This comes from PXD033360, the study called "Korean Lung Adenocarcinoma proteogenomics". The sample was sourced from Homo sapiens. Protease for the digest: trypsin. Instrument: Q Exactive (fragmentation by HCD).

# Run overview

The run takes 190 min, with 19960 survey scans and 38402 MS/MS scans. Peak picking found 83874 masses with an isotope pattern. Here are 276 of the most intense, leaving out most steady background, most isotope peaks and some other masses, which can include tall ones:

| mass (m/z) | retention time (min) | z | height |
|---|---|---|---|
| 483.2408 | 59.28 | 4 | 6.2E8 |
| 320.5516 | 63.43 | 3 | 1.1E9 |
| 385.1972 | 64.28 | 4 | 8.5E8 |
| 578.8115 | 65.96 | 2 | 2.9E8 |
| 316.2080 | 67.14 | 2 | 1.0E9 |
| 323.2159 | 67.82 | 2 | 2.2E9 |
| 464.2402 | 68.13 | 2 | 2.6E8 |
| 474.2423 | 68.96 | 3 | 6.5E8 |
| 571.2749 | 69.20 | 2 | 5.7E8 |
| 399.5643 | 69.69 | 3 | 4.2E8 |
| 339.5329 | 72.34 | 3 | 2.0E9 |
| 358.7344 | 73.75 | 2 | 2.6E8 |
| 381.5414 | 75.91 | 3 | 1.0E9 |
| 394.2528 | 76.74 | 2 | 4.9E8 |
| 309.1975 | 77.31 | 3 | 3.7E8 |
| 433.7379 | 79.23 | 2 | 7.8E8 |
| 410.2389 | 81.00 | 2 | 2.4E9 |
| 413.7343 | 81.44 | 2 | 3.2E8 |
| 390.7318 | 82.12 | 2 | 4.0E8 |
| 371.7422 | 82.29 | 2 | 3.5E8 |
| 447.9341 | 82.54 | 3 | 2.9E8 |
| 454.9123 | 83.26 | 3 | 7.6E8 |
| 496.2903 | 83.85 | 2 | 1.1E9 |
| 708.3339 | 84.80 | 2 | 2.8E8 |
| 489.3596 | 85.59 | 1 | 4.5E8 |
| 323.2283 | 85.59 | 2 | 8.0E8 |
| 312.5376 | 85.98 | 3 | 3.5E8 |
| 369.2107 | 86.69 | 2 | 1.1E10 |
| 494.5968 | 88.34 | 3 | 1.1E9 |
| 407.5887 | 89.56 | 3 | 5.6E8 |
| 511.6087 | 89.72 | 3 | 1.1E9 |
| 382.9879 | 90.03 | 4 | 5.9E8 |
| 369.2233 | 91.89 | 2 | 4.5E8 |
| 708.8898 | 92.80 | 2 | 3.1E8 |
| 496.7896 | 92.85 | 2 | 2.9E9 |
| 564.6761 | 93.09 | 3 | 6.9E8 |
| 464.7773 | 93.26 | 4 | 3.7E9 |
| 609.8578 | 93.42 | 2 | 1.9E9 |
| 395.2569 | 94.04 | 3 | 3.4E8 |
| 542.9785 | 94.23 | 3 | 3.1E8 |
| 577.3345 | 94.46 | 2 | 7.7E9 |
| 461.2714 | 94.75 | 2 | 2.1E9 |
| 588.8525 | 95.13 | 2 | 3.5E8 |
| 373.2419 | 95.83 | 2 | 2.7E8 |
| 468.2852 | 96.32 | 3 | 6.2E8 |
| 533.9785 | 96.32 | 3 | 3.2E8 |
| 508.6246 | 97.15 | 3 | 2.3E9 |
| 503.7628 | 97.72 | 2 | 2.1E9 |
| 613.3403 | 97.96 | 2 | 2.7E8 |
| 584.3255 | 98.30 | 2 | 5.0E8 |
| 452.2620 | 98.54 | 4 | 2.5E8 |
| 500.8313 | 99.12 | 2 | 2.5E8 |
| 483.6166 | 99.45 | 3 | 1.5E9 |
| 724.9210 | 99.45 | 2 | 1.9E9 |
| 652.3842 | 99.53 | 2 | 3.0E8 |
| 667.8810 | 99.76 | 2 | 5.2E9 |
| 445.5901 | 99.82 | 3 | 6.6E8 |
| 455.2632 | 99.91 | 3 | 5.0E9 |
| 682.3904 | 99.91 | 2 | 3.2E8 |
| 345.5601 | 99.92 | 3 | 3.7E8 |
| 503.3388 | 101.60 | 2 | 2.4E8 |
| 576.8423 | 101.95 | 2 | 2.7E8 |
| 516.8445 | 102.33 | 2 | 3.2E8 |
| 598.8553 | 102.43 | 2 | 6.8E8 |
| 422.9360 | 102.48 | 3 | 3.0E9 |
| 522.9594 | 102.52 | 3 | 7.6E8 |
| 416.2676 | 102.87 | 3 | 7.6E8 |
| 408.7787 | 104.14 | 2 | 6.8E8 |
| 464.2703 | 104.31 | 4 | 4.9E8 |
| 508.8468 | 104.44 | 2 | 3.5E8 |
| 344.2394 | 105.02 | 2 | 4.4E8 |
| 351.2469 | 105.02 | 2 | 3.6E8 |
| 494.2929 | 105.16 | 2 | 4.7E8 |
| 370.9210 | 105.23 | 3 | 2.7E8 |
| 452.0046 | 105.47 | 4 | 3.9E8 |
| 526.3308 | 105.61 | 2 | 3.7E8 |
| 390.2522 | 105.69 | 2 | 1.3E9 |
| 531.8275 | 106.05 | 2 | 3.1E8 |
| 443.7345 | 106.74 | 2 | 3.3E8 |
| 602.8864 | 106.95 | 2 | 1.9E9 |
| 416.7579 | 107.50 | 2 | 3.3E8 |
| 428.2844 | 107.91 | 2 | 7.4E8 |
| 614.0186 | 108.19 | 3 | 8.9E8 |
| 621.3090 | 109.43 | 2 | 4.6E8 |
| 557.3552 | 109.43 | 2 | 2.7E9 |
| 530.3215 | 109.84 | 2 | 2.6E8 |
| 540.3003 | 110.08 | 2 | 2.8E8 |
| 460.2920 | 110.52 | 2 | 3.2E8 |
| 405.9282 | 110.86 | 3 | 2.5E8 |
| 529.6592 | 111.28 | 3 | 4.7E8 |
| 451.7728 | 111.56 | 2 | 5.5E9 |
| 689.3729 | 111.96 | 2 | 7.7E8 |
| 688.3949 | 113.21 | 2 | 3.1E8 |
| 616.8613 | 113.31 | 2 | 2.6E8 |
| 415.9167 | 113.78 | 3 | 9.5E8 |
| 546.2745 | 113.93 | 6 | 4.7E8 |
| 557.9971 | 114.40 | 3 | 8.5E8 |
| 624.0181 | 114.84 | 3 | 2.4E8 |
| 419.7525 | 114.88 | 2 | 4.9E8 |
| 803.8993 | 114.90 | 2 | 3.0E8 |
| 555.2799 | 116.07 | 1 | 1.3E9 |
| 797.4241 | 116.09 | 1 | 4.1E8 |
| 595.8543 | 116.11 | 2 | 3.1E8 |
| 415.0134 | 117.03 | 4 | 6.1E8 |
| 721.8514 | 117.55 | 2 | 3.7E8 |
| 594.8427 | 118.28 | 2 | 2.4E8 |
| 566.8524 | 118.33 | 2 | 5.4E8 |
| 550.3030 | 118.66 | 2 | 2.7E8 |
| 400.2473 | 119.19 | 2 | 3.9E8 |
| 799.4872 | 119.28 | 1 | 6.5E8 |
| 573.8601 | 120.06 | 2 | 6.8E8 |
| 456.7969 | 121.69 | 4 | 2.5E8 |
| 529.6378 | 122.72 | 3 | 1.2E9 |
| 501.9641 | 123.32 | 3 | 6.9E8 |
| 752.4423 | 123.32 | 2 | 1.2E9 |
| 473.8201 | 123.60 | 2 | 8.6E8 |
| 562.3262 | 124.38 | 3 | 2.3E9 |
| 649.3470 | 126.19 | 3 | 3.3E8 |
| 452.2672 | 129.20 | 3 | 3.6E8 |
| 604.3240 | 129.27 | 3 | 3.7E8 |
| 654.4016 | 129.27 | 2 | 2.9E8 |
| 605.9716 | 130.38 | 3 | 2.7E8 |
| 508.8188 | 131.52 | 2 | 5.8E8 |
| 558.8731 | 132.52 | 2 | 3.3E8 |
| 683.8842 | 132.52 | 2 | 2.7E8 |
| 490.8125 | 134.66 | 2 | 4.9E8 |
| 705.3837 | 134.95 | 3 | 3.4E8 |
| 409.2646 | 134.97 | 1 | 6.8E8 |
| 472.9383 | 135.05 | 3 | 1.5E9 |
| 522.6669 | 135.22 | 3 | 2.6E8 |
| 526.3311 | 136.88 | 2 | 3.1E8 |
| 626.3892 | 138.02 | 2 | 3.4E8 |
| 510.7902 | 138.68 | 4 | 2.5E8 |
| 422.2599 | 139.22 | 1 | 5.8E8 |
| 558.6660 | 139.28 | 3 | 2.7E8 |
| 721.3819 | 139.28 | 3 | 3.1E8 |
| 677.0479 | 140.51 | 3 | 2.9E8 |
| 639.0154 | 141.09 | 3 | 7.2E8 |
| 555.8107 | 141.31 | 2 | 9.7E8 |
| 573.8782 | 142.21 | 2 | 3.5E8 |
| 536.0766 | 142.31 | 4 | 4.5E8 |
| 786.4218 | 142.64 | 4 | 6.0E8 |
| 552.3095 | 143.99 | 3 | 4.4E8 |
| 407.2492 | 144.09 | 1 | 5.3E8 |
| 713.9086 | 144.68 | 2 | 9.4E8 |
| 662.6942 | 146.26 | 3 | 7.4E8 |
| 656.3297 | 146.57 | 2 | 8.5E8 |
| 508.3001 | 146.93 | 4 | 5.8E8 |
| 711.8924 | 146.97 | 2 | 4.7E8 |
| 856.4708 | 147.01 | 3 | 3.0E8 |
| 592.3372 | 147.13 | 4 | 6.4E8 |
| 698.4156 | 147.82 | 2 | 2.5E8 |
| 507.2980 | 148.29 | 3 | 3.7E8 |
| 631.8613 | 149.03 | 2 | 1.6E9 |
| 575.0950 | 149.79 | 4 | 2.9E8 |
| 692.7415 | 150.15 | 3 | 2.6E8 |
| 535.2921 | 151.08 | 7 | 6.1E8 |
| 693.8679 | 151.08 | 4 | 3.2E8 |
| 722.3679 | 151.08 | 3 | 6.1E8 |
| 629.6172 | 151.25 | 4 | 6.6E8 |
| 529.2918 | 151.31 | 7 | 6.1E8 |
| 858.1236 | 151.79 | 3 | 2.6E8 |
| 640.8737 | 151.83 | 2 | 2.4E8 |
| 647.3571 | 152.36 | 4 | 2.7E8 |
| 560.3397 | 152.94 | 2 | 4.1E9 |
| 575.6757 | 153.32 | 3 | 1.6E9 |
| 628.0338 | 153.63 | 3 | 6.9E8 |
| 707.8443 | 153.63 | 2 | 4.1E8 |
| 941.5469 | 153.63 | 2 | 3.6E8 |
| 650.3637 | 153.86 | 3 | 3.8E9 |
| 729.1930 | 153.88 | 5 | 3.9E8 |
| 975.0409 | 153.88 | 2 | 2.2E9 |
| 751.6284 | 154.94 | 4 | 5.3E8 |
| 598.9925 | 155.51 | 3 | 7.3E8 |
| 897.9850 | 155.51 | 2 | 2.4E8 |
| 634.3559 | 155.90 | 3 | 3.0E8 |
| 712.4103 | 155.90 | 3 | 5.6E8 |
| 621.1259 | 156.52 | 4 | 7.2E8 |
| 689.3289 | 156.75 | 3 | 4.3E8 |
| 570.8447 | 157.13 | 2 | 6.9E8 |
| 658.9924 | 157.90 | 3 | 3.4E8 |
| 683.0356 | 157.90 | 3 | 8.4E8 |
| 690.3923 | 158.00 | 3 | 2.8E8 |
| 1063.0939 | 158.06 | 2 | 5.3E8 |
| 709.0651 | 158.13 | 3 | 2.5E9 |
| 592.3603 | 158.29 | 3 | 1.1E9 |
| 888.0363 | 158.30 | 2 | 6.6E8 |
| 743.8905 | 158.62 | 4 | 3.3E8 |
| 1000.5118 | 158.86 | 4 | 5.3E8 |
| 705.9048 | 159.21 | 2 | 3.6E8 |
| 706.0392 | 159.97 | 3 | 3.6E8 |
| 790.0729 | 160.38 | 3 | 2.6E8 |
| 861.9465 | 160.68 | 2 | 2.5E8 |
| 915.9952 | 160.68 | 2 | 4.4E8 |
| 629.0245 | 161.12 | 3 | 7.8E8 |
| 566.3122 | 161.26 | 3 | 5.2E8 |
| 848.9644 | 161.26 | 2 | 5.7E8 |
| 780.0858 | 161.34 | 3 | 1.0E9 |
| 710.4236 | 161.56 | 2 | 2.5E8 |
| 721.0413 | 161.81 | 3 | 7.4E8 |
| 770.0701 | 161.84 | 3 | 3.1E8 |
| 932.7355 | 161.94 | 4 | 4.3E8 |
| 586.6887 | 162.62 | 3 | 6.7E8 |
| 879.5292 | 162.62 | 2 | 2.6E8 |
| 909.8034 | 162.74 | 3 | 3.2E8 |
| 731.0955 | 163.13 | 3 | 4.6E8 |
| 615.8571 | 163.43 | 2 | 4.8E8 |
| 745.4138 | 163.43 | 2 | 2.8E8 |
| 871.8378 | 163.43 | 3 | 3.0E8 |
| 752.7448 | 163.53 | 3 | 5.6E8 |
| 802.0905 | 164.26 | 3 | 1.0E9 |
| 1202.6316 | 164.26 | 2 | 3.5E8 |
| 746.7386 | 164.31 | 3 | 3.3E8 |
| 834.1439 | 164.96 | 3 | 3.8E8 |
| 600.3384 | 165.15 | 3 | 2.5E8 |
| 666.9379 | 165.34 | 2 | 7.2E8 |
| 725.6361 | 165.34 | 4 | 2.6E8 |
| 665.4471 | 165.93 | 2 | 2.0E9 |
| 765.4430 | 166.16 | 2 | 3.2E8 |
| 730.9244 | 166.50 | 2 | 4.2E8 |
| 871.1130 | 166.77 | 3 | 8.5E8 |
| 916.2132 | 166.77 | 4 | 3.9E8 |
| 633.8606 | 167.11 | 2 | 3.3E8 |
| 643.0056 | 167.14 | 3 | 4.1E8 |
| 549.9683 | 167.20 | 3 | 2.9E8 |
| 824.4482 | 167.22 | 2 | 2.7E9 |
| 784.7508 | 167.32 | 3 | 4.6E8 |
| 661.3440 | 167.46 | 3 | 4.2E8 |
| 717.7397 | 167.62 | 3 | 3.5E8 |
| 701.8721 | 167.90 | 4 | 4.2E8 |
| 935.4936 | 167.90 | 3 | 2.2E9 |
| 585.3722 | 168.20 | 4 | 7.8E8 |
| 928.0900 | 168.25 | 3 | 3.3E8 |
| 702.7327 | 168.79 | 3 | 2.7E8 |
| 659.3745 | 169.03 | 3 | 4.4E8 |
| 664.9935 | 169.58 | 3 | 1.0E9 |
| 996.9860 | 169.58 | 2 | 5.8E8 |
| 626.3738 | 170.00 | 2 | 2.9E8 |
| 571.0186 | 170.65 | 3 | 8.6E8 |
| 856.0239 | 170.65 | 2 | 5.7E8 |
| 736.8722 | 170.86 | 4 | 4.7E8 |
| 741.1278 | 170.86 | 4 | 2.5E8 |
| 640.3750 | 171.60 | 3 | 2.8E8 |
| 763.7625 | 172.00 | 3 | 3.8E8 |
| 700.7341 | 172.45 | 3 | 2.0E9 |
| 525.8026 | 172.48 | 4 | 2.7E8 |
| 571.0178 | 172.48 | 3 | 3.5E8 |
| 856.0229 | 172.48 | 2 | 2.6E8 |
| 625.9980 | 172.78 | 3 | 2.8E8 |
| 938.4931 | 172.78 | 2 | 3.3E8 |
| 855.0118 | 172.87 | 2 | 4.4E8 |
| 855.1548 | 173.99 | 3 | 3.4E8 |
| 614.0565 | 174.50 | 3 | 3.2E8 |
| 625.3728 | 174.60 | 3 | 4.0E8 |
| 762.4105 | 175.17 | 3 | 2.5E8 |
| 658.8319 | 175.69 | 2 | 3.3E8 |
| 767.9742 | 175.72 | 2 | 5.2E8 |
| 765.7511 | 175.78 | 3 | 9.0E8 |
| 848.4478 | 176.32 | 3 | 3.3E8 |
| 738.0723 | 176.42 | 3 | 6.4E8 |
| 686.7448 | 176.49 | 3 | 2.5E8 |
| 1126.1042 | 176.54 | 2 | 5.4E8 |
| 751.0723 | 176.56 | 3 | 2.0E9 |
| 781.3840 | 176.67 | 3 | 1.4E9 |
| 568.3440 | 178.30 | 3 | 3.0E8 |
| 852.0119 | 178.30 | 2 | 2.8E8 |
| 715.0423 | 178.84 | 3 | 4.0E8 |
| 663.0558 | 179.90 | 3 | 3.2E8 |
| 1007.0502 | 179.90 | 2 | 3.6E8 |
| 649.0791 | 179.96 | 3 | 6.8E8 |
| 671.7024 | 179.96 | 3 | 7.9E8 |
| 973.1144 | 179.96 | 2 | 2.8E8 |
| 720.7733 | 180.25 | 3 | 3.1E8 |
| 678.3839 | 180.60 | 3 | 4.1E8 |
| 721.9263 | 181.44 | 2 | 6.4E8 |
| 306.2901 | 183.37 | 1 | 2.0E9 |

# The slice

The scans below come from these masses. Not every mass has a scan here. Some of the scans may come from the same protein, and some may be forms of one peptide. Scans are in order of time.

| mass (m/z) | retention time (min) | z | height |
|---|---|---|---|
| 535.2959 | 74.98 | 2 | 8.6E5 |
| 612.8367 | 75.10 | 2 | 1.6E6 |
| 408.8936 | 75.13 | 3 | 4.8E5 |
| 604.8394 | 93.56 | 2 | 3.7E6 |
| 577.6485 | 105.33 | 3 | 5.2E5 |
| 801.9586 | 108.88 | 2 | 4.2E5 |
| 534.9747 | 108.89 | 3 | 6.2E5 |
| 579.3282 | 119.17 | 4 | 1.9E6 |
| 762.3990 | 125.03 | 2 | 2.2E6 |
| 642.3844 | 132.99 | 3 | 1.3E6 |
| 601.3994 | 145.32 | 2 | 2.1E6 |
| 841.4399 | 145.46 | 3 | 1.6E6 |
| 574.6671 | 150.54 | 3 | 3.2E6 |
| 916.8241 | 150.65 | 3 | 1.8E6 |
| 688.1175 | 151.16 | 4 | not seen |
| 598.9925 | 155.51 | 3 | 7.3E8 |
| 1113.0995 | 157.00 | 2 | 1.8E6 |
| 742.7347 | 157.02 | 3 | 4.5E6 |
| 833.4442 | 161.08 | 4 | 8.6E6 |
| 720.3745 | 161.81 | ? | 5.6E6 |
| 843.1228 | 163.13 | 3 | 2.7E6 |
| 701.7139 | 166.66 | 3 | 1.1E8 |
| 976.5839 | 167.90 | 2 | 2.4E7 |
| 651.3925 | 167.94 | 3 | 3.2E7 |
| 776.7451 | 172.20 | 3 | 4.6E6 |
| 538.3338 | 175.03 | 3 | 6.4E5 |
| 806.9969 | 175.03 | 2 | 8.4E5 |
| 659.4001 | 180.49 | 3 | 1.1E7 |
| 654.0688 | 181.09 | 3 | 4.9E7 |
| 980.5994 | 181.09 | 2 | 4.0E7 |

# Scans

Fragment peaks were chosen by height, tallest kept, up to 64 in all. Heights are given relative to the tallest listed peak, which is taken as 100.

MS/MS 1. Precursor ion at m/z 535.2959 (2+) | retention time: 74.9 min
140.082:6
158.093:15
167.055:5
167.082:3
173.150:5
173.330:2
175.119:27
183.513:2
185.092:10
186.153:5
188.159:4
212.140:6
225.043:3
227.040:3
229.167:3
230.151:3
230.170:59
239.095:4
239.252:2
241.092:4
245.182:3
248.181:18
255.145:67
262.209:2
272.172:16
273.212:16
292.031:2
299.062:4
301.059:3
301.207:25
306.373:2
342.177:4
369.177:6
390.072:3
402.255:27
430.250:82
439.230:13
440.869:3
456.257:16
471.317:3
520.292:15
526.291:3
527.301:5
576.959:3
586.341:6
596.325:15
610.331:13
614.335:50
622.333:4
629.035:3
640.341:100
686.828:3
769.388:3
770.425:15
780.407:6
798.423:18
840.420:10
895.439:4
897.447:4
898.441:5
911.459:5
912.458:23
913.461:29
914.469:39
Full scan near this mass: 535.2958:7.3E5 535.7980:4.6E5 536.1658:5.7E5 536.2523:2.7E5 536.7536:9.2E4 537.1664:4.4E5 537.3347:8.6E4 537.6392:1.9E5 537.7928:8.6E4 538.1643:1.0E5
Suggested sequence: [TMT6plex]-AEPSPSPR
Confidence in the match: moderate
Ions assigned: y1 (175.119), y2 (272.172), y4 (456.257), y6 (640.341), y7 (769.388), b1 (301.207), b2 (430.250), b3 (527.301), b4 (614.335), b6 (798.423), y1-NH3 (158.093), y2-NH3 (255.145), y3-NH3 (342.177), y4-NH3 (439.230), y6-H2O (622.333), b4-H2O (596.325), b6-H2O (780.407), a1 (273.212), a2 (402.255), a4 (586.341), a6 (770.425), prec-H2O++ (526.291), int. PS-H2O (167.082), int. PS (185.092), int. PSPS (369.177), intact tag (230.170)

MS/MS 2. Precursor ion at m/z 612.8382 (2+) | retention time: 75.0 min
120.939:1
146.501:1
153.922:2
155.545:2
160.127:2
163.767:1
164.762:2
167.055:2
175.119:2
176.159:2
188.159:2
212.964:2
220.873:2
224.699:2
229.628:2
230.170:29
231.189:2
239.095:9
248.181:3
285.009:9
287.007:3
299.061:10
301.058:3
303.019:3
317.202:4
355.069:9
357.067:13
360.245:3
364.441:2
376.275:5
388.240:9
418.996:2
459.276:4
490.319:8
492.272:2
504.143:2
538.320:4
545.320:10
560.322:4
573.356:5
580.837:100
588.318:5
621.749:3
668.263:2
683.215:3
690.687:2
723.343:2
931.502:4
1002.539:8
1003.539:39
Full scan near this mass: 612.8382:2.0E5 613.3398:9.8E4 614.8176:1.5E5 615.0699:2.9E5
Suggested sequence: [TMT6plex]-SAAEM[Oxidation]NK[TMT6plex]
Confidence in the match: high
Ions assigned: y1 (376.275), y2 (490.319), b1 (317.202), b2 (388.240), b3 (459.276), b4 (588.318), y3-CH4SO (573.356), a2 (360.245), a4 (560.322), prec-CH4SO++ (580.837), intact tag (230.170)

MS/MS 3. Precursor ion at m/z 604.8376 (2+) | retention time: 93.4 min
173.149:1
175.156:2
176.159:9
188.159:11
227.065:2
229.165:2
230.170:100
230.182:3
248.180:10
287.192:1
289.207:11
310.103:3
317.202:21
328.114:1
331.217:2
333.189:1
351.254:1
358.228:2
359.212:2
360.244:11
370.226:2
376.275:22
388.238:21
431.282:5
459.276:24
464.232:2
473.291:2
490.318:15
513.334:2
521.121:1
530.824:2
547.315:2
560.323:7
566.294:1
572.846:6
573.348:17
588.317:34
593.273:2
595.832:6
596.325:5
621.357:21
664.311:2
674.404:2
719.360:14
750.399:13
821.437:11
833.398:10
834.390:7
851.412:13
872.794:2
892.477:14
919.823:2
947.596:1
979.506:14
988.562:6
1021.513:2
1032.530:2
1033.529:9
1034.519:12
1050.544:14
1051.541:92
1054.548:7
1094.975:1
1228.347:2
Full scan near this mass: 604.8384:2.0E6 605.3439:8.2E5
Relative to scan 2, this peptide measures about 16.00 Da lighter. Recurring here: that scan's b1, b2, b3, b4, y1 and y2.
Suggested sequence: [TMT6plex]-SAAEMNK[TMT6plex]
Confidence in the match: very high
Ions assigned: y1 (376.275), y2 (490.318), y3 (621.357), y4 (750.399), y5 (821.437), y6 (892.477), b1 (317.202), b2 (388.238), b3 (459.276), b4 (588.317), b5 (719.360), b6 (833.398), y2-NH3 (473.291), b2-H2O (370.226), a1 (289.207), a2 (360.244), a3 (431.282), a4 (560.323), prec-H2O++ (595.832), prec-NH3++ (596.325), intact tag (230.170)

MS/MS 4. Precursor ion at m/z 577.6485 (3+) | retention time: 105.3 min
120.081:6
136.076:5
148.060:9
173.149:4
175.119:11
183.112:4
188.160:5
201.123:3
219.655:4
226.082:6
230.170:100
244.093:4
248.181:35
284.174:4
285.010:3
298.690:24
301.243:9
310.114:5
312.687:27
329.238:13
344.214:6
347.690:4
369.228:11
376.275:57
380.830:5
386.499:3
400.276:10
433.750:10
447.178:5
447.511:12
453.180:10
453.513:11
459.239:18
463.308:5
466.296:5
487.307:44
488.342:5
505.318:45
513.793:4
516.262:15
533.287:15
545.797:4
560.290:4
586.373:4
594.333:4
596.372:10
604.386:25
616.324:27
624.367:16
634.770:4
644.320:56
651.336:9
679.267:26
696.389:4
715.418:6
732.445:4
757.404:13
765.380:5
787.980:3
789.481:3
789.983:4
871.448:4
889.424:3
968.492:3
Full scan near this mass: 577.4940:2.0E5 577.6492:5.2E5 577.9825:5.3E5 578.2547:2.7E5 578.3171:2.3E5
Suggested sequence: [TMT6plex]-VASHLEVNC[Carbamidomethyl]DK[TMT6plex] via the M+1 peak
Confidence in the match: very high
Ions assigned: y1 (376.275), y3 (651.336), y4 (765.380), b1 (329.238), b2 (400.276), b3 (487.307), b4 (624.367), b4++ (312.687), b5++ (369.228), b6++ (433.750), a1 (301.243), a4 (596.372), intact tag (230.170)

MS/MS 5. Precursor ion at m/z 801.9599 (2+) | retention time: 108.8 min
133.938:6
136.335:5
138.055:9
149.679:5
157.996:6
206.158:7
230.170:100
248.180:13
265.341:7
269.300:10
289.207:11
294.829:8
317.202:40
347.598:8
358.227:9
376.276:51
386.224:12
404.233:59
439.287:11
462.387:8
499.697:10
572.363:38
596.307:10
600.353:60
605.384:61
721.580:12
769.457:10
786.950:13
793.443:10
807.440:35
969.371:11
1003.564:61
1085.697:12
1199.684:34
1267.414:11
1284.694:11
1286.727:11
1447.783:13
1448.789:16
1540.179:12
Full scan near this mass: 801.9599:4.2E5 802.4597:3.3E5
Suggested sequence: [TMT6plex]-SSPVPVSDTQK[TMT6plex]
Confidence in the match: very high
Ions assigned: y1 (376.276), y3 (605.384), y5 (807.440), y7 (1003.564), y9 (1199.684), y10 (1286.727), b1 (317.202), b2 (404.233), b4 (600.353), b2-H2O (386.224), a1 (289.207), a4 (572.363), prec-NH3++ (793.443), intact tag (230.170)

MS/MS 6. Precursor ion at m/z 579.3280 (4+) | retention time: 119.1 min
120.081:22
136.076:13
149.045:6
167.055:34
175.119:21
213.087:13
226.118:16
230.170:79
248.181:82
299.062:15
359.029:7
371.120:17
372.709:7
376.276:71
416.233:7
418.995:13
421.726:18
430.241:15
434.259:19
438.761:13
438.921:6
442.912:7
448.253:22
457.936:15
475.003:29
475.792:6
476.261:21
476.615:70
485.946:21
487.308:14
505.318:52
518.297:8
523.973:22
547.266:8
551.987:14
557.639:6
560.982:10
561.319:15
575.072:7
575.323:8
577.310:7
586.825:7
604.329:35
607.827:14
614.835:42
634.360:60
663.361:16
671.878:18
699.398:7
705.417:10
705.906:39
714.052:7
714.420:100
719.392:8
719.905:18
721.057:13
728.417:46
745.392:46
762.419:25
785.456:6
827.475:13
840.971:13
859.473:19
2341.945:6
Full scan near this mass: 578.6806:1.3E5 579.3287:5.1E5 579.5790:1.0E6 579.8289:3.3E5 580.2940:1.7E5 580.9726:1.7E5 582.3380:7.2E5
Suggested sequence: [TMT6plex]-LREFEGR[Methyl]GGPLPQEEK[TMT6plex]
Confidence in the match: very low
Lower-ranked matches: [TMT6plex]-LR[Methyl]EFEGRGGPLPQEEK[TMT6plex] (very low)
Ions assigned (best match): y1 (376.276), y2 (505.318), y3 (634.360), y4 (762.419), y5 (859.473), y5++ (430.241), b10++ (671.878), b10+++ (448.253), b11++ (728.417), b11+++ (485.946), b12+++ (518.297), b13++ (840.971), b13+++ (560.982), y2-H2O (487.308), y4-NH3 (745.392), y4-H2O++ (372.709), y5-NH3++ (421.726), b9-NH3++ (614.835), b10-NH3++ (663.361), b11-NH3++ (719.905), prec-NH3++++ (575.072), int. PQ (226.118), Imm-F (120.081), intact tag (230.170), b13+++ 13C (561.319), prec-NH3++++ 13C (575.323)

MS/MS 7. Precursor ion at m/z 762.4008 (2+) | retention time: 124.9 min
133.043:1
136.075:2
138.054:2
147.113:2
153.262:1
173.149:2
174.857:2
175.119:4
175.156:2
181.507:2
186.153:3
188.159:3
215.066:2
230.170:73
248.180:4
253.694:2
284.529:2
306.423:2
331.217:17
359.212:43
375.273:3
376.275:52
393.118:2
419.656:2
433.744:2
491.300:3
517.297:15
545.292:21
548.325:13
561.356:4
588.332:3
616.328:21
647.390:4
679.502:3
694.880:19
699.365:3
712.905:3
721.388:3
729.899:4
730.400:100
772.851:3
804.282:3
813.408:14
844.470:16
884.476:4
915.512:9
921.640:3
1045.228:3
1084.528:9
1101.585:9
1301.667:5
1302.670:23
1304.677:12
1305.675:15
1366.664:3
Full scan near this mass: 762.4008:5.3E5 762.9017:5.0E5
Suggested sequence: [TMT6plex]-EWAM[Oxidation]NVGDK[TMT6plex]
Confidence in the match: very high
Ions assigned: y1 (376.275), y2 (491.300), y3 (548.325), y4 (647.390), b1 (359.212), b2 (545.292), b3 (616.328), y6-CH4SO (844.470), y7-CH4SO (915.512), y8-CH4SO (1101.585), b4-CH4SO (699.365), b5-CH4SO (813.408), b8-CH4SO (1084.528), a1 (331.217), a2 (517.297), a3 (588.332), prec-CH4SO++ (730.400), intact tag (230.170)

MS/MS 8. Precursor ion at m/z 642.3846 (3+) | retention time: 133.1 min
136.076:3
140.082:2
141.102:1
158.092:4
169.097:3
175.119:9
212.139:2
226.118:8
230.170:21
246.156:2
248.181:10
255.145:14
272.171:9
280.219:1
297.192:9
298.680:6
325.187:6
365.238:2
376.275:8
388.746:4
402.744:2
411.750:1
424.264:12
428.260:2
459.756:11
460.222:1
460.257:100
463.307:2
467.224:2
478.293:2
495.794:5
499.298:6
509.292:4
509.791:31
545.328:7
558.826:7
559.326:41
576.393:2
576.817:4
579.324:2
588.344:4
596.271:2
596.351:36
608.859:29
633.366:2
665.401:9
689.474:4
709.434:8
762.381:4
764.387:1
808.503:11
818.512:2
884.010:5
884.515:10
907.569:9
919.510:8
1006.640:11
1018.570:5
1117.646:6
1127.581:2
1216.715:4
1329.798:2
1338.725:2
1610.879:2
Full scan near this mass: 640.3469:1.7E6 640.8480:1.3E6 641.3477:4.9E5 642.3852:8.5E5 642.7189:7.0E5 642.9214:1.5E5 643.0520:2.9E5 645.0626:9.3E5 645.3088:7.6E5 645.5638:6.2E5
Suggested sequence: [TMT6plex]-K[TMT6plex]GC[Carbamidomethyl]DVVVIPAGVPR
Confidence in the match: very high
Ions assigned: y1 (175.119), y2 (272.171), y4 (428.260), y5 (499.298), y6 (596.351), y6++ (298.680), y7 (709.434), y8 (808.503), y9 (907.569), y10 (1006.640), y13 (1338.725), b3++ (402.744), b4 (919.510), b4++ (460.257), b5 (1018.570), b5++ (509.791), b6 (1117.646), b6++ (559.326), b7 (1216.715), b7++ (608.859), b8 (1329.798), b8++ (665.401), y1-NH3 (158.092), y2-NH3 (255.145), y6-NH3 (579.324), int. PA-CO (141.102), int. PA (169.097), int. PAG (226.118), int. PAGV (325.187), intact tag (230.170)

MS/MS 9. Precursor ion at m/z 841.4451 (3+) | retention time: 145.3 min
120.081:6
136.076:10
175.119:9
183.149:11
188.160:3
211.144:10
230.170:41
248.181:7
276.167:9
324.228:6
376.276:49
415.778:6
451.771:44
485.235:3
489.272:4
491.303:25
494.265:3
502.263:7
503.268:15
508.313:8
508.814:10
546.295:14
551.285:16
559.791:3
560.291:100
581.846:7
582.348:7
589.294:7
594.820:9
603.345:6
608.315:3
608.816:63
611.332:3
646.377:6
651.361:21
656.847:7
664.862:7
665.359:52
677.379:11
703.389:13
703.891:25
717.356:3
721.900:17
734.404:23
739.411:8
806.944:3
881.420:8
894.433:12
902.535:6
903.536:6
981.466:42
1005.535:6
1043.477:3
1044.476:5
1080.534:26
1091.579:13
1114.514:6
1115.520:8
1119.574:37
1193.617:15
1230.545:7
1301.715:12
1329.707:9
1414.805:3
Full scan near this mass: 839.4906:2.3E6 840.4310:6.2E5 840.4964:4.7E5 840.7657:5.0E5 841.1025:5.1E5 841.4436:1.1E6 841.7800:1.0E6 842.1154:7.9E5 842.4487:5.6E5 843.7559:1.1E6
Suggested sequence: [TMT6plex]-RFSPNSSNPIIVSC[Carbamidomethyl]GWDK[TMT6plex]
Confidence in the match: very high
Ions assigned: y1 (376.276), y2 (491.303), y3 (677.379), y4 (734.404), y5 (894.433), y6 (981.466), y7 (1080.534), y8 (1193.617), b7 (1005.535), b7++ (503.268), b8 (1119.574), b8++ (560.291), b9++ (608.816), b10 (1329.707), b10++ (665.359), b11++ (721.900), b3-NH3 (603.345), b7-H2O++ (494.265), b8-H2O++ (551.285), b10-NH3++ (656.847), a8 (1091.579), a10 (1301.715), int. PI-CO (183.149), int. PI (211.144), int. PII (324.228), Imm-F (120.081), intact tag (230.170)

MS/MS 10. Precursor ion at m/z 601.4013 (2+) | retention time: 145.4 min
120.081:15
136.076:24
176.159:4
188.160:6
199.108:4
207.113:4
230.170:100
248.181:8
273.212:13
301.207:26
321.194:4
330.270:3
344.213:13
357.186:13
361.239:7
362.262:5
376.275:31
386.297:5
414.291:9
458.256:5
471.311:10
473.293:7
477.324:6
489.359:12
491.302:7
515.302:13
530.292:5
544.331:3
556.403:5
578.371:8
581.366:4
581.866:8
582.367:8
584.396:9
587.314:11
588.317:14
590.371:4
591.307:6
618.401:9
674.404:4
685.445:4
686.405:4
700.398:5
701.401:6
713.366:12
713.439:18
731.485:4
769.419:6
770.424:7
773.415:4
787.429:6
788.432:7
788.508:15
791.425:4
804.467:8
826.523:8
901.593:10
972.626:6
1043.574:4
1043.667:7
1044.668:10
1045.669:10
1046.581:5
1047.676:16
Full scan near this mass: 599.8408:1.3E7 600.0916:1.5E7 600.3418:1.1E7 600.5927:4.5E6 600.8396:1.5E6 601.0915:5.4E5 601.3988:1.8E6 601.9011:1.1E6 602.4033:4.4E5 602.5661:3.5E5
Suggested sequence: [TMT6plex]-AIGLEIK[TMT6plex]
Confidence in the match: very high
Ions assigned: y1 (376.275), y2 (489.359), y3 (618.401), y4 (731.485), y5 (788.508), y6 (901.593), b1 (301.207), b2 (414.291), b3 (471.311), b4 (584.396), b5 (713.439), b6 (826.523), a1 (273.212), a2 (386.297), a4 (556.403), a5 (685.445), intact tag (230.170)
Likely also present: [TMT6plex]-NWGLSVYADK[TMT6plex]PETTK[TMT6plex] [z=4] - y2 (477.324), b2 (530.292), y3 (578.371), b3 (587.314), b4 (700.398), b5 (787.429), y5 (804.467)

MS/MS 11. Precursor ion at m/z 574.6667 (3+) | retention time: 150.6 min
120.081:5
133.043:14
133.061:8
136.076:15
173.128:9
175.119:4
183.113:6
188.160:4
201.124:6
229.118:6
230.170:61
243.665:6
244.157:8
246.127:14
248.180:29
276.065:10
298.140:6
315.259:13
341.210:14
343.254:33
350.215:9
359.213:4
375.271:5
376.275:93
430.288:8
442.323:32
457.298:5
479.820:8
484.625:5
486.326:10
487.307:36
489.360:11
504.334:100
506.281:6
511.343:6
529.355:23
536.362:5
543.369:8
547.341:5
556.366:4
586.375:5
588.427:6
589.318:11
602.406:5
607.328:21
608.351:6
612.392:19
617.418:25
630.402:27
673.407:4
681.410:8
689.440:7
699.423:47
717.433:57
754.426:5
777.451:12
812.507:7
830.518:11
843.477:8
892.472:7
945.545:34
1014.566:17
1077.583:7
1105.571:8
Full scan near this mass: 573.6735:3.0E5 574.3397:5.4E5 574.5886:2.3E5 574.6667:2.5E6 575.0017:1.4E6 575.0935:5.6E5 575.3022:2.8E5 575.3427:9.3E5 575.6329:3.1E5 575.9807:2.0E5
Suggested sequence: [TMT6plex]-IVSTSLDC[Carbamidomethyl]LQK[TMT6plex]
Confidence in the match: very high
Ions assigned: y1 (376.275), y2 (504.334), y3 (617.418), y4 (777.451), y5 (892.472), b1 (343.254), b2 (442.323), b3 (529.355), b4 (630.402), b5 (717.433), b6 (830.518), b7 (945.545), b8 (1105.571), y2-H2O (486.326), y2-NH3 (487.307), y2-NH3++ (244.157), b3-H2O (511.343), b4-H2O (612.392), b5-H2O (699.423), b6-H2O (812.507), a1 (315.259), a4 (602.406), a5 (689.440), a8 (1077.583), int. SL-CO (173.128), int. SL-H2O (183.113), int. SL (201.124), int. LD (229.118), int. DC[Carbamidomethyl] (276.065), Imm-C(cam) (133.043), intact tag (230.170)

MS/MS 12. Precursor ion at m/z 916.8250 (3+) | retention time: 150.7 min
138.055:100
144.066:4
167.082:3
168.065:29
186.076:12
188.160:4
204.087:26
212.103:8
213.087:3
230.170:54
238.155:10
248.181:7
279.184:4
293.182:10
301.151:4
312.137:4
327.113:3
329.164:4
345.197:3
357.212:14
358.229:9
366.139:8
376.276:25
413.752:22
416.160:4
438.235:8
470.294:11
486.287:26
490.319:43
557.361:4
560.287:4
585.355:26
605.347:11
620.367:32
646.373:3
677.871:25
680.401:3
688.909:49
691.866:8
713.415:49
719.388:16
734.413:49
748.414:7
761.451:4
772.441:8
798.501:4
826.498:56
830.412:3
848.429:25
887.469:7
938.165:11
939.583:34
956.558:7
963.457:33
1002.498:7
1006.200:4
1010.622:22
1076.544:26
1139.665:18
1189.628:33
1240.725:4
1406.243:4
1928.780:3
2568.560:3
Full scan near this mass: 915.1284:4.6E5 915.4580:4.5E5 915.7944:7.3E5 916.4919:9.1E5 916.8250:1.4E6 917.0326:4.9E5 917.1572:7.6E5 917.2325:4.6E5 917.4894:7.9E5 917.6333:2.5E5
Suggested sequence: [TMT6plex]-QQVQLLAEM[Oxidation]C[Carbamidomethyl]ILIDENDNK[TMT6plex]
Confidence in the match: high
Ions assigned: y1 (376.276), y2 (490.319), y3 (605.347), y4 (719.388), y5 (848.429), y6 (963.457), y7 (1076.544), y8 (1189.628), b1 (358.229), b2 (486.287), b3 (585.355), b4 (713.415), b5 (826.498), b6 (939.583), b7 (1010.622), b8 (1139.665), a3 (557.361), a5 (798.501), intact tag (230.170)

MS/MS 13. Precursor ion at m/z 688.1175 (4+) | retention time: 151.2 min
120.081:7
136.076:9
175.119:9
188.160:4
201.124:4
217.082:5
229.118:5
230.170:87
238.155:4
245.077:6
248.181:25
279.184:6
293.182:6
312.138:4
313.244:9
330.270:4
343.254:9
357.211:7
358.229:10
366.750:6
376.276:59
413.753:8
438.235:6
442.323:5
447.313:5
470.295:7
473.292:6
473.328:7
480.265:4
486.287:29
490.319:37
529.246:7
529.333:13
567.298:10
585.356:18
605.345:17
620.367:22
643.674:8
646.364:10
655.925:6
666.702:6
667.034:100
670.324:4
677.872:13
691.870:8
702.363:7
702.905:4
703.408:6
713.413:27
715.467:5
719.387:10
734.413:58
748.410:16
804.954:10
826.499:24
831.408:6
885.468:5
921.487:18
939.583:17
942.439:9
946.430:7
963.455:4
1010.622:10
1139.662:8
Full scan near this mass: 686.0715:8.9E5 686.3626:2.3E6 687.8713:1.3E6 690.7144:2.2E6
Suggested sequence: [TMT6plex]-QQVQLLAEM[Oxidation]C[Carbamidomethyl]ILIDENDNK[TMT6plex] via the M+1 peak
Confidence in the match: high
Ions assigned: y1 (376.276), y2 (490.319), y3 (605.345), y4 (719.387), y6 (963.455), b1 (358.229), b2 (486.287), b3 (585.356), b4 (713.413), b5 (826.499), b6 (939.583), b7 (1010.622), b8 (1139.662), y2-NH3 (473.292), y4-NH3 (702.363), y5-NH3 (831.408), y6-NH3 (946.430), intact tag (230.170)

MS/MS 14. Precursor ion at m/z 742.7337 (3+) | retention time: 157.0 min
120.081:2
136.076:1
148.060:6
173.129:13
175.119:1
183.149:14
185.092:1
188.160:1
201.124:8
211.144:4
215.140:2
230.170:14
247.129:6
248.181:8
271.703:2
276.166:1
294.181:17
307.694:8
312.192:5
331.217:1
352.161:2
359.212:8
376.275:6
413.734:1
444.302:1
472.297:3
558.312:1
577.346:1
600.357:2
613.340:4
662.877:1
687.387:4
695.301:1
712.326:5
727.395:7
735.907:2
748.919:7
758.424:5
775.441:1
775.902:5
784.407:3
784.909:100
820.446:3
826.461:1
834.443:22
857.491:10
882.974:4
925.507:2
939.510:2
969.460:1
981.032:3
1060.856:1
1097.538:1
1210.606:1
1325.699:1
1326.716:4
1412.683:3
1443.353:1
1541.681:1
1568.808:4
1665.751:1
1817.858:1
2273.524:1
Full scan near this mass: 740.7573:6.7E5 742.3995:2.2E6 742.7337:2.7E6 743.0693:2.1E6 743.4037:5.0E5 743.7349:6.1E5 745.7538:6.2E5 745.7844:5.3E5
Suggested sequence: [TMT6plex]-ELQSAVPRDVEDVPITVE via the M+1 peak
Confidence in the match: very high
Ions assigned: y1 (148.060), y2 (247.129), y5 (558.312), b1 (359.212), b2 (472.297), b3 (600.357), b4 (687.387), b5 (758.424), b6 (857.491), b9++ (613.340), b10++ (662.877), b11++ (727.395), b12 (1568.808), b12++ (784.909), b13++ (834.443), b14++ (882.974), b15++ (939.510), y10-H2O (1097.538), b12-H2O++ (775.902), b16-H2O++ (981.032), a1 (331.217), a2 (444.302), int. TV-CO (173.129), int. PI-CO (183.149), int. TV (201.124), int. PI (211.144), int. IT (215.140), int. PIT-H2O (294.181), int. PIT (312.192), int. PRDVED (712.326), intact tag (230.170)

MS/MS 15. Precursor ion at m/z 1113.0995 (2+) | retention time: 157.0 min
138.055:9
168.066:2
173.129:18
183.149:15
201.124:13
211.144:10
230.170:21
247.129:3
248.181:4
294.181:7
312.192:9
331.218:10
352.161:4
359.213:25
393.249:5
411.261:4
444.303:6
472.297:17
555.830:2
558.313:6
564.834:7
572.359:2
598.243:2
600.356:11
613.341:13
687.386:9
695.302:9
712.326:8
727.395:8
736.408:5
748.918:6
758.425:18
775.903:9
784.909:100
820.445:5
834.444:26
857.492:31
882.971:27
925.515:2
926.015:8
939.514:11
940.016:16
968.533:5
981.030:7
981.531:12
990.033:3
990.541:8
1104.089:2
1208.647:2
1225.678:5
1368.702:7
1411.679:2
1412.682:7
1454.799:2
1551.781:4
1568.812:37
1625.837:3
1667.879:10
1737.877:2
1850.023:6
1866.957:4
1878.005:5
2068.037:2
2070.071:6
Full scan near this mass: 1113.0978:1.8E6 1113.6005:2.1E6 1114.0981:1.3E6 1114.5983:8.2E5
Suggested sequence: [TMT6plex]-ELQSAVPRDVEDVPITVE
Confidence in the match: very high
Ions assigned: y2 (247.129), y5 (558.313), y12 (1368.702), y15 (1625.837), b1 (359.213), b2 (472.297), b3 (600.356), b4 (687.386), b5 (758.425), b6 (857.492), b9 (1225.678), b9++ (613.341), b11++ (727.395), b12 (1568.812), b12++ (784.909), b13 (1667.879), b13++ (834.444), b14++ (882.971), b15 (1878.005), b15++ (939.514), b16++ (990.033), b9-NH3 (1208.647), b12-NH3 (1551.781), b12-H2O++ (775.903), b16-H2O++ (981.030), b16-NH3++ (981.531), a1 (331.218), a2 (444.303), a3 (572.359), a15 (1850.023), prec-H2O++ (1104.089), int. TV-CO (173.129), int. PI-CO (183.149), int. TV (201.124), int. PI (211.144), int. PIT-H2O (294.181), int. PIT (312.192), int. VPIT (411.261), int. PRDVED (712.326), intact tag (230.170), b15++ 13C (940.016)

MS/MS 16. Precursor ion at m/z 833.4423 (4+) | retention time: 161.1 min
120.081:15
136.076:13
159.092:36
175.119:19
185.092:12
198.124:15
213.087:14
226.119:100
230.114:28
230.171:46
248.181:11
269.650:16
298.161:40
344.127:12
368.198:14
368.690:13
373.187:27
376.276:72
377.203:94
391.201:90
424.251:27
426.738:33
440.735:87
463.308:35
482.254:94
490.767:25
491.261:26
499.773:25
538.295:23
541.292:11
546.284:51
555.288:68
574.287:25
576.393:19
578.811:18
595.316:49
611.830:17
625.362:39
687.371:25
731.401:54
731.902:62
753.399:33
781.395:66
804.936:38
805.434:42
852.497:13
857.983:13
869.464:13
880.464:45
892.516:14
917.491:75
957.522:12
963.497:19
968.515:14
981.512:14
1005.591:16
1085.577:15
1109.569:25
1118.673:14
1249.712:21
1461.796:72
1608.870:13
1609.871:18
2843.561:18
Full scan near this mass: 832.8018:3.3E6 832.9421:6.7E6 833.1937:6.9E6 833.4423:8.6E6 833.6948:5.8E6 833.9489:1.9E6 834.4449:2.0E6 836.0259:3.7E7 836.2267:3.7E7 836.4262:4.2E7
Suggested sequence: [TMT6plex]-GHNGWVTQIATTPQFPDMILSASRDK[TMT6plex] via the M+2 peak
Confidence in the match: high
Ions assigned: y1 (376.276), y7 (1005.591), y8 (1118.673), y9 (1249.712), y9++ (625.362), y11 (1461.796), y11++ (731.401), y12 (1608.870), y12++ (804.936), y14++ (917.491), b2 (424.251), b3 (538.295), b3++ (269.650), b4 (595.316), b4++ (298.161), b5 (781.395), b5++ (391.201), b6 (880.464), b6++ (440.735), b7 (981.512), b7++ (491.261), b8 (1109.569), b8++ (555.288), b9++ (611.830), b7-H2O (963.497), b7-H2O++ (482.254), b8-H2O++ (546.284), a5 (753.399), int. PD-CO (185.092), int. PQ-CO (198.124), int. PD (213.087), int. PQ (226.119), int. TQ (230.114), int. PDM (344.127), int. PQF (373.187), Imm-F (120.081), Imm-W (159.092), intact tag (230.171), y11++ 13C (731.902), y12++ 13C (805.434), y12 13C (1609.871)

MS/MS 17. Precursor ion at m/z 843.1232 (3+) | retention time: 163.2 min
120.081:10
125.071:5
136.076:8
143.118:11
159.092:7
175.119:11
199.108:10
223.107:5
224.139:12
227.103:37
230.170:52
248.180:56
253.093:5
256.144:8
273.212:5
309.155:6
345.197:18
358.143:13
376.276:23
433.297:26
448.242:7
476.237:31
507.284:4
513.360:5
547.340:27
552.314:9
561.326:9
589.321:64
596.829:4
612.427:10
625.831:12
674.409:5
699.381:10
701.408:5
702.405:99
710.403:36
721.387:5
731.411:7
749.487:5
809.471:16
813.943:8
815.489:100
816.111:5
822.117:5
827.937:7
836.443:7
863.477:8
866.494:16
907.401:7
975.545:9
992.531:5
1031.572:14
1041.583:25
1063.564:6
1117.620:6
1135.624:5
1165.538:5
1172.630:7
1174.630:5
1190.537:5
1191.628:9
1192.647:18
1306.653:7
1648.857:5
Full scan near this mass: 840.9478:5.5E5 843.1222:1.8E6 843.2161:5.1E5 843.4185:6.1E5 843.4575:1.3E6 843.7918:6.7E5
Suggested sequence: [TMT6plex]-DMIILPEMVGSM[Oxidation]VGVYNGK[TMT6plex]
Confidence in the match: moderate
Lower-ranked matches: [TMT6plex]-DMIILPEM[Oxidation]VGSMVGVYNGK[TMT6plex] (very low)
Ions assigned (best match): y1 (376.276), y2 (433.297), y3 (547.340), y4 (710.403), y5 (809.471), y6 (866.494), b1 (345.197), b2 (476.237), b3 (589.321), b4 (702.405), b5 (815.489), b7 (1041.583), b8 (1172.630), y9-CH4SO (1135.624), y10-CH4SO (1192.647), y14-CH4SO (1648.857), a2 (448.242), a3 (561.326), a4 (674.409), int. PE-CO (199.108), int. PE (227.103), int. PEM (358.143), Imm-Y (136.076), intact tag (230.170)

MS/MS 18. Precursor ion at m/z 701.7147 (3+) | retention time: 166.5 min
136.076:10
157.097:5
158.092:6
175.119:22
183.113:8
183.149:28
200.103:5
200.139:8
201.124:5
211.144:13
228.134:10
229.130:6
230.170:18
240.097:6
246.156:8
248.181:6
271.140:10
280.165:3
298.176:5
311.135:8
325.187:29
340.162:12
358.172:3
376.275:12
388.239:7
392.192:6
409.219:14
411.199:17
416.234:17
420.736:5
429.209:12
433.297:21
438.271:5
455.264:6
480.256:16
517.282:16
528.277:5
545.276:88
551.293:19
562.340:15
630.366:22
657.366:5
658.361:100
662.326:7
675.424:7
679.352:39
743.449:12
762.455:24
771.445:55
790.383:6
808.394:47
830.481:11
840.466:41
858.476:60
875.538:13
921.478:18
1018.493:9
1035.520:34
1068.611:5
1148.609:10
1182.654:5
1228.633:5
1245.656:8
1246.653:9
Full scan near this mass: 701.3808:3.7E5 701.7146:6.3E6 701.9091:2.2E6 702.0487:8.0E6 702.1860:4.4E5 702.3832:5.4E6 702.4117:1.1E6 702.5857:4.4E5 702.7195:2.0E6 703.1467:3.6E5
Suggested sequence: [TMT6plex]-GEELLSPLNLEQAAYAR
Confidence in the match: very high
Ions assigned: y1 (175.119), y2 (246.156), y3 (409.219), y4 (480.256), y5 (551.293), y6 (679.352), y7 (808.394), y8 (921.478), y9 (1035.520), y10 (1148.609), y11 (1245.656), b2 (416.234), b3 (545.276), b4 (658.361), b5 (771.445), b6 (858.476), b8 (1068.611), b9 (1182.654), y1-NH3 (158.092), y2-NH3 (229.130), y3-NH3 (392.192), y6-NH3 (662.326), y7-H2O (790.383), y9-NH3 (1018.493), y11-NH3 (1228.633), b6-H2O (840.466), a2 (388.239), a3 (517.282), a4 (630.366), a5 (743.449), a6 (830.481), int. LS-H2O (183.113), int. PL-CO (183.149), int. QA (200.103), int. LN-CO (200.139), int. LS (201.124), int. PL (211.144), int. LN (228.134), int. QAA (271.140), int. LSP-H2O (280.165), int. LSP (298.176), int. PLN (325.187), int. PLNL (438.271), Imm-Y (136.076), intact tag (230.170), y11 13C (1246.653)

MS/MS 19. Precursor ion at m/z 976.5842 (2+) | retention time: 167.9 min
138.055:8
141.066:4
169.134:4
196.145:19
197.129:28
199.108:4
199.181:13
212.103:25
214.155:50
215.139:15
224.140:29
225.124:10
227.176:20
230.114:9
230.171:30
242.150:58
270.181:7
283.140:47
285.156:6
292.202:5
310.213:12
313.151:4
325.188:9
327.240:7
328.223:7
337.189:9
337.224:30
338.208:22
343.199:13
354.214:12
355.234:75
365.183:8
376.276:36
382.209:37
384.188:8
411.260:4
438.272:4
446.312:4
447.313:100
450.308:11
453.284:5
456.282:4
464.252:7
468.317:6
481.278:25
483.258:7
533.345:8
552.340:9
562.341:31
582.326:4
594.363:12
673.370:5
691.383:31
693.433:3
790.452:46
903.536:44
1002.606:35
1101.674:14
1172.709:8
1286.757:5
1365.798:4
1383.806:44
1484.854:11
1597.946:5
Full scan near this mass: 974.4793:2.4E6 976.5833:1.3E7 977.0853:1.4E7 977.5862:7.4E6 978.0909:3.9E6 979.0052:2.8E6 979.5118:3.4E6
Suggested sequence: QLLLTPNAVVIVEDAK[TMT6plex]
Confidence in the match: very high
Ions assigned: y1 (376.276), y2 (447.313), y3 (562.341), y4 (691.383), y5 (790.452), y6 (903.536), y7 (1002.606), y8 (1101.674), y9 (1172.709), y10 (1286.757), y11 (1383.806), y12 (1484.854), y13 (1597.946), b2 (242.150), b3 (355.234), b4 (468.317), y4-H2O (673.370), y11-H2O (1365.798), b2-H2O (224.140), b2-NH3 (225.124), b3-H2O (337.224), b3-NH3 (338.208), b4-H2O (450.308), b5-NH3 (552.340), a2 (214.155), a3 (327.240), int. LT-H2O (197.129), int. TP (199.108), int. LL-CO (199.181), int. PN (212.103), int. LT (215.139), int. LL (227.176), int. AVV (270.181), int. PNA (283.140), int. NAV (285.156), int. LLT-H2O (310.213), int. TPN (313.151), int. LLT (328.223), int. PNAV (382.209), int. TPNA (384.188), int. PNAVV (481.278), int. PNAVVI (594.363), intact tag (230.171)

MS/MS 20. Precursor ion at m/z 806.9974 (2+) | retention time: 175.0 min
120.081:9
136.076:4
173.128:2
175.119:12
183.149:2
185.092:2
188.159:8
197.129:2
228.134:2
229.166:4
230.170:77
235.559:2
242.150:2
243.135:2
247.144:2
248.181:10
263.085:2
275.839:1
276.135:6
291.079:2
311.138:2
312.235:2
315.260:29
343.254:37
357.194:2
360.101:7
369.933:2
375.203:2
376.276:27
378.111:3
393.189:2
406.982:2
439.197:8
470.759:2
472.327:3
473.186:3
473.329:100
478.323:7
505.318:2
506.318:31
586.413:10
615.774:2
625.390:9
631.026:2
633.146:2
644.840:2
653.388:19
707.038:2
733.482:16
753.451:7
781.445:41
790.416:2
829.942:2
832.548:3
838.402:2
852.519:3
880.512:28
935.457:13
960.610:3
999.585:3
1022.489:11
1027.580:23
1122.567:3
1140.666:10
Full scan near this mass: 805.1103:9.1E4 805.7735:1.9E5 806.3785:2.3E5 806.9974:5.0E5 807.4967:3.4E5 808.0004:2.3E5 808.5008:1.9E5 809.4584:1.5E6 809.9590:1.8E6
Suggested sequence: [TMT6plex]-IYFQVFLPK[TMT6plex]
Confidence in the match: very high
Ions assigned: y1 (376.276), y2 (473.329), y3 (586.413), y4 (733.482), y5 (832.548), y6 (960.610), b1 (343.254), b2 (506.318), b3 (653.388), b4 (781.445), b5 (880.512), b6 (1027.580), b7 (1140.666), a1 (315.260), a2 (478.323), a3 (625.390), a4 (753.451), a5 (852.519), a6 (999.585), int. QV (228.134), int. VF (247.144), int. FQ (276.135), int. YF (311.138), int. FQV (375.203), int. YFQ (439.197), Imm-F (120.081), Imm-Y (136.076), intact tag (230.170)

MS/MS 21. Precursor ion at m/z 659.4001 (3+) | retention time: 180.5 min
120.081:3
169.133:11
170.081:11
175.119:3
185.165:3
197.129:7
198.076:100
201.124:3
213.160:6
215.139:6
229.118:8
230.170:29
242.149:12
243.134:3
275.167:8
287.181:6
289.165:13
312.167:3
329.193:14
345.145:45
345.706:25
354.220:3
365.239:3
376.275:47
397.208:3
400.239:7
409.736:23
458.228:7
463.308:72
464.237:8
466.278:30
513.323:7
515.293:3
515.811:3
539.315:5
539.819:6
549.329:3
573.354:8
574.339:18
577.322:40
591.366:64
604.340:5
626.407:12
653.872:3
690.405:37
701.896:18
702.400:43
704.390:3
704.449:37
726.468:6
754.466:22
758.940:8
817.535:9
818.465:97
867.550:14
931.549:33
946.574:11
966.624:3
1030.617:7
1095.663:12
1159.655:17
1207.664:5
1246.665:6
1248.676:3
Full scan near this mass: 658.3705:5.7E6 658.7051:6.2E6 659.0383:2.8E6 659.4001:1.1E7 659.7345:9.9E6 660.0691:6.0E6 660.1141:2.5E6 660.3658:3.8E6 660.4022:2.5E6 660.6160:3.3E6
Suggested sequence: [TMT6plex]-M[Oxidation]SLLQLVEILQSK[TMT6plex]
Confidence in the match: very high
Ions assigned: y1 (376.275), y2 (463.308), y3 (591.366), y4 (704.449), y5 (817.535), y6 (946.574), b2 (464.237), b3 (577.322), b4 (690.405), b5 (818.465), b6 (931.549), b7 (1030.617), b8 (1159.655), y3-H2O (573.354), y3-NH3 (574.339), y3-H2O++ (287.181), b2-CH4SO (400.239), b3-CH4SO (513.323), b4-CH4SO (626.407), b5-CH4SO (754.466), b6-CH4SO (867.550), b7-CH4SO (966.624), b8-CH4SO (1095.663), a3 (549.329), int. LV-CO (185.165), int. SL (201.124), int. LV (213.160), int. EI-CO (215.139), int. VE (229.118), int. LQ (242.149), int. EI (243.134), intact tag (230.170)

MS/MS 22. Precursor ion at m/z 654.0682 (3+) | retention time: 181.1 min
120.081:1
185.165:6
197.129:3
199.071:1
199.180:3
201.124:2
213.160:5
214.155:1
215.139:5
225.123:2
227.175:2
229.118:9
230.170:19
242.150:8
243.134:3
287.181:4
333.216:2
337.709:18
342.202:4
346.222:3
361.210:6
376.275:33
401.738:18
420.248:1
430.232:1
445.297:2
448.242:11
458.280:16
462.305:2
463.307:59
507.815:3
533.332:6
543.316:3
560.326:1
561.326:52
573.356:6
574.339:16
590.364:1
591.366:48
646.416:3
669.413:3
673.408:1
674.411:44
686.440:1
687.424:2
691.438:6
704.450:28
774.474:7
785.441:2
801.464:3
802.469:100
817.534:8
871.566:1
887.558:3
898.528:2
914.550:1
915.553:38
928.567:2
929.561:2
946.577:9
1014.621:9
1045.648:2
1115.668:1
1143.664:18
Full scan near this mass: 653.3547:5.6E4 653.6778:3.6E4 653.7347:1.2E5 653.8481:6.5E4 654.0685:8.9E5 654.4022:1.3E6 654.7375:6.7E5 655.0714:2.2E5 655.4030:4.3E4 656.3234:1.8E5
Against scan 21, the neutral mass is about 16.00 Da lighter. Shared peaks include that scan's y1, y2, y3, y4, y5 and y6. Shifted by that mass: that scan's b2 to 448.242, b3 to 561.326, b4 to 674.411, b5 to 802.469, b6 to 915.553.
Suggested sequence: [TMT6plex]-MSLLQLVEILQSK[TMT6plex]
Confidence in the match: very high
Ions assigned: y1 (376.275), y2 (463.307), y3 (591.366), y4 (704.450), y5 (817.534), y6 (946.577), y7 (1045.648), b1 (361.210), b2 (448.242), b3 (561.326), b4 (674.411), b5 (802.469), b6 (915.553), b7 (1014.621), b8 (1143.664), y2-H2O (445.297), y3-H2O (573.356), y3-NH3 (574.339), y3-H2O++ (287.181), y4-H2O (686.440), y4-NH3 (687.424), y6-H2O (928.567), y10-H2O++ (691.438), b2-H2O (430.232), b3-H2O (543.316), b5-NH3 (785.441), b6-NH3 (898.528), a1 (333.216), a2 (420.248), a3 (533.332), a4 (646.416), a5 (774.474), a6 (887.558), a8 (1115.668), int. LV-CO (185.165), int. LL-CO (199.180), int. SL (201.124), int. LV (213.160), int. LQ-CO (214.155), int. EI-CO (215.139), int. EI-H2O (225.123), int. LL (227.175), int. VE (229.118), int. LQ (242.150), int. EI (243.134), int. LVE (342.202), intact tag (230.170)

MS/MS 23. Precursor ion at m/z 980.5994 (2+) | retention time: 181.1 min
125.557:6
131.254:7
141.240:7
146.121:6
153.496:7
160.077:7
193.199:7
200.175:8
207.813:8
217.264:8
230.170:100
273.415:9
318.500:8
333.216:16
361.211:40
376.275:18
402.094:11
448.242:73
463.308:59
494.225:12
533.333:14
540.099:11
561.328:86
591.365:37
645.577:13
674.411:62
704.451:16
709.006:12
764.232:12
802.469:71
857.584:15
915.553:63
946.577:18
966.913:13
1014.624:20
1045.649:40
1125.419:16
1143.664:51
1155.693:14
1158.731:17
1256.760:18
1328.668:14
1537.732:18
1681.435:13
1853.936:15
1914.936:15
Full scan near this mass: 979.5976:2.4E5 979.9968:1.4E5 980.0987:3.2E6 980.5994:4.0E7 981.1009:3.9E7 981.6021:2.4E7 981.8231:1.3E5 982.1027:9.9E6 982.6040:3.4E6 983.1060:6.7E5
The same neutral mass as scan 22, in a different charge state and at about the same time. Recurring here: that scan's b7, b8, y1, y2, y3, y4, y6 and y7.
Suggested sequence: [TMT6plex]-MSLLQLVEILQSK[TMT6plex]
Confidence in the match: very high
Ions assigned: y1 (376.275), y2 (463.308), y3 (591.365), y4 (704.451), y6 (946.577), y7 (1045.649), y8 (1158.731), b1 (361.211), b2 (448.242), b3 (561.328), b4 (674.411), b5 (802.469), b6 (915.553), b7 (1014.624), b8 (1143.664), b9 (1256.760), a1 (333.216), a3 (533.333), intact tag (230.170)

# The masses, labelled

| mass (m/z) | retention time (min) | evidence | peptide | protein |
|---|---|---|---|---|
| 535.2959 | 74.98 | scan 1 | [TMT6plex]-AEPSPSPR (uncertain) | DNMT1, if the peptide is right |
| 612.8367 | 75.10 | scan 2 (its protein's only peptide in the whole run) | [TMT6plex]-SAAEM[Oxidation]NK[TMT6plex] | BCAS1 (rests on one peptide) |
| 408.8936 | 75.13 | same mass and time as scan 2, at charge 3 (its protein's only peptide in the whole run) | [TMT6plex]-SAAEM[Oxidation]NK[TMT6plex] | BCAS1 (rests on one peptide) |
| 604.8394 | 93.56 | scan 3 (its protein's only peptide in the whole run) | [TMT6plex]-SAAEMNK[TMT6plex] | BCAS1 (rests on one peptide) |
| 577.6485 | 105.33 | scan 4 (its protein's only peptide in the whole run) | [TMT6plex]-VASHLEVNC[Carbamidomethyl]DK[TMT6plex] via the M+1 peak | GP1BA (rests on one peptide) |
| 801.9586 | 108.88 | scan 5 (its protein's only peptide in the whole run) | [TMT6plex]-SSPVPVSDTQK[TMT6plex] | NOL8 (rests on one peptide) |
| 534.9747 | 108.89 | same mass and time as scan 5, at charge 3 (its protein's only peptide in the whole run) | [TMT6plex]-SSPVPVSDTQK[TMT6plex] | NOL8 (rests on one peptide) |
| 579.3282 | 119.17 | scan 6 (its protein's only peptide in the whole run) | [TMT6plex]-LREFEGR[Methyl]GGPLPQEEK[TMT6plex] (only a guess) | WDR33, if the peptide is right (rests on one peptide) |
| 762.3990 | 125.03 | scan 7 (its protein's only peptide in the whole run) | [TMT6plex]-EWAM[Oxidation]NVGDK[TMT6plex] | COMT (rests on one peptide) |
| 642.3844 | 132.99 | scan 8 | [TMT6plex]-K[TMT6plex]GC[Carbamidomethyl]DVVVIPAGVPR | MDH2 |
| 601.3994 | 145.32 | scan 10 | [TMT6plex]-AIGLEIK[TMT6plex] | DNMT1 (or a close relative) |
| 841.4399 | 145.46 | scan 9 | [TMT6plex]-RFSPNSSNPIIVSC[Carbamidomethyl]GWDK[TMT6plex] | RACK1 |
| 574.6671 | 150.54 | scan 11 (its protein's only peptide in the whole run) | [TMT6plex]-IVSTSLDC[Carbamidomethyl]LQK[TMT6plex] | ARFGEF1 (rests on one peptide) |
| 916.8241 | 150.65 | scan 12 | [TMT6plex]-QQVQLLAEM[Oxidation]C[Carbamidomethyl]ILIDENDNK[TMT6plex] | IDI1 |
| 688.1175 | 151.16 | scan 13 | [TMT6plex]-QQVQLLAEM[Oxidation]C[Carbamidomethyl]ILIDENDNK[TMT6plex] via the M+1 peak | IDI1 |
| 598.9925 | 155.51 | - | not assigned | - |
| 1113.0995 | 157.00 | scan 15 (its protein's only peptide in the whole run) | [TMT6plex]-ELQSAVPRDVEDVPITVE | BYSL (rests on one peptide) |
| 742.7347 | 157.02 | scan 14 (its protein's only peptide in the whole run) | [TMT6plex]-ELQSAVPRDVEDVPITVE via the M+1 peak | BYSL (rests on one peptide) |
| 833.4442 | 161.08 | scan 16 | [TMT6plex]-GHNGWVTQIATTPQFPDMILSASRDK[TMT6plex] via the M+2 peak | RACK1 |
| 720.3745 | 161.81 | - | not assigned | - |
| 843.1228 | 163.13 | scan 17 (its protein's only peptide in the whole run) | [TMT6plex]-DMIILPEMVGSM[Oxidation]VGVYNGK[TMT6plex] (site uncertain) | RPS15 (rests on one peptide) |
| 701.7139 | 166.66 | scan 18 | [TMT6plex]-GEELLSPLNLEQAAYAR | MYO1C |
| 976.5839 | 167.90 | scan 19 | QLLLTPNAVVIVEDAK[TMT6plex] | MYO1C |
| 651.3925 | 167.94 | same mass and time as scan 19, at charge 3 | QLLLTPNAVVIVEDAK[TMT6plex] | MYO1C |
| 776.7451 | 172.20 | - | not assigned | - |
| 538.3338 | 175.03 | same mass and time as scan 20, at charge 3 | [TMT6plex]-IYFQVFLPK[TMT6plex] | ZFAND1 |
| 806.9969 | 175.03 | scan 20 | [TMT6plex]-IYFQVFLPK[TMT6plex] | ZFAND1 |
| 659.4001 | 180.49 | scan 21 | [TMT6plex]-M[Oxidation]SLLQLVEILQSK[TMT6plex] | MYO1C |
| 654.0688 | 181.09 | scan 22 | [TMT6plex]-MSLLQLVEILQSK[TMT6plex] | MYO1C |
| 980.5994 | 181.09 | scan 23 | [TMT6plex]-MSLLQLVEILQSK[TMT6plex] | MYO1C |

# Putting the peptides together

- Scans 9 and 16: 2 peptides of Small ribosomal subunit protein RACK1 (RACK1, P63244). These scans cover residues 13-38 and 155-172 of its 317 residues.
- Scans 18, 19, 21, 22 and 23: 3 peptides of Unconventional myosin-Ic (MYO1C, O00159). These scans cover residues 362-378, 606-618 and 939-954 of its 1063 residues.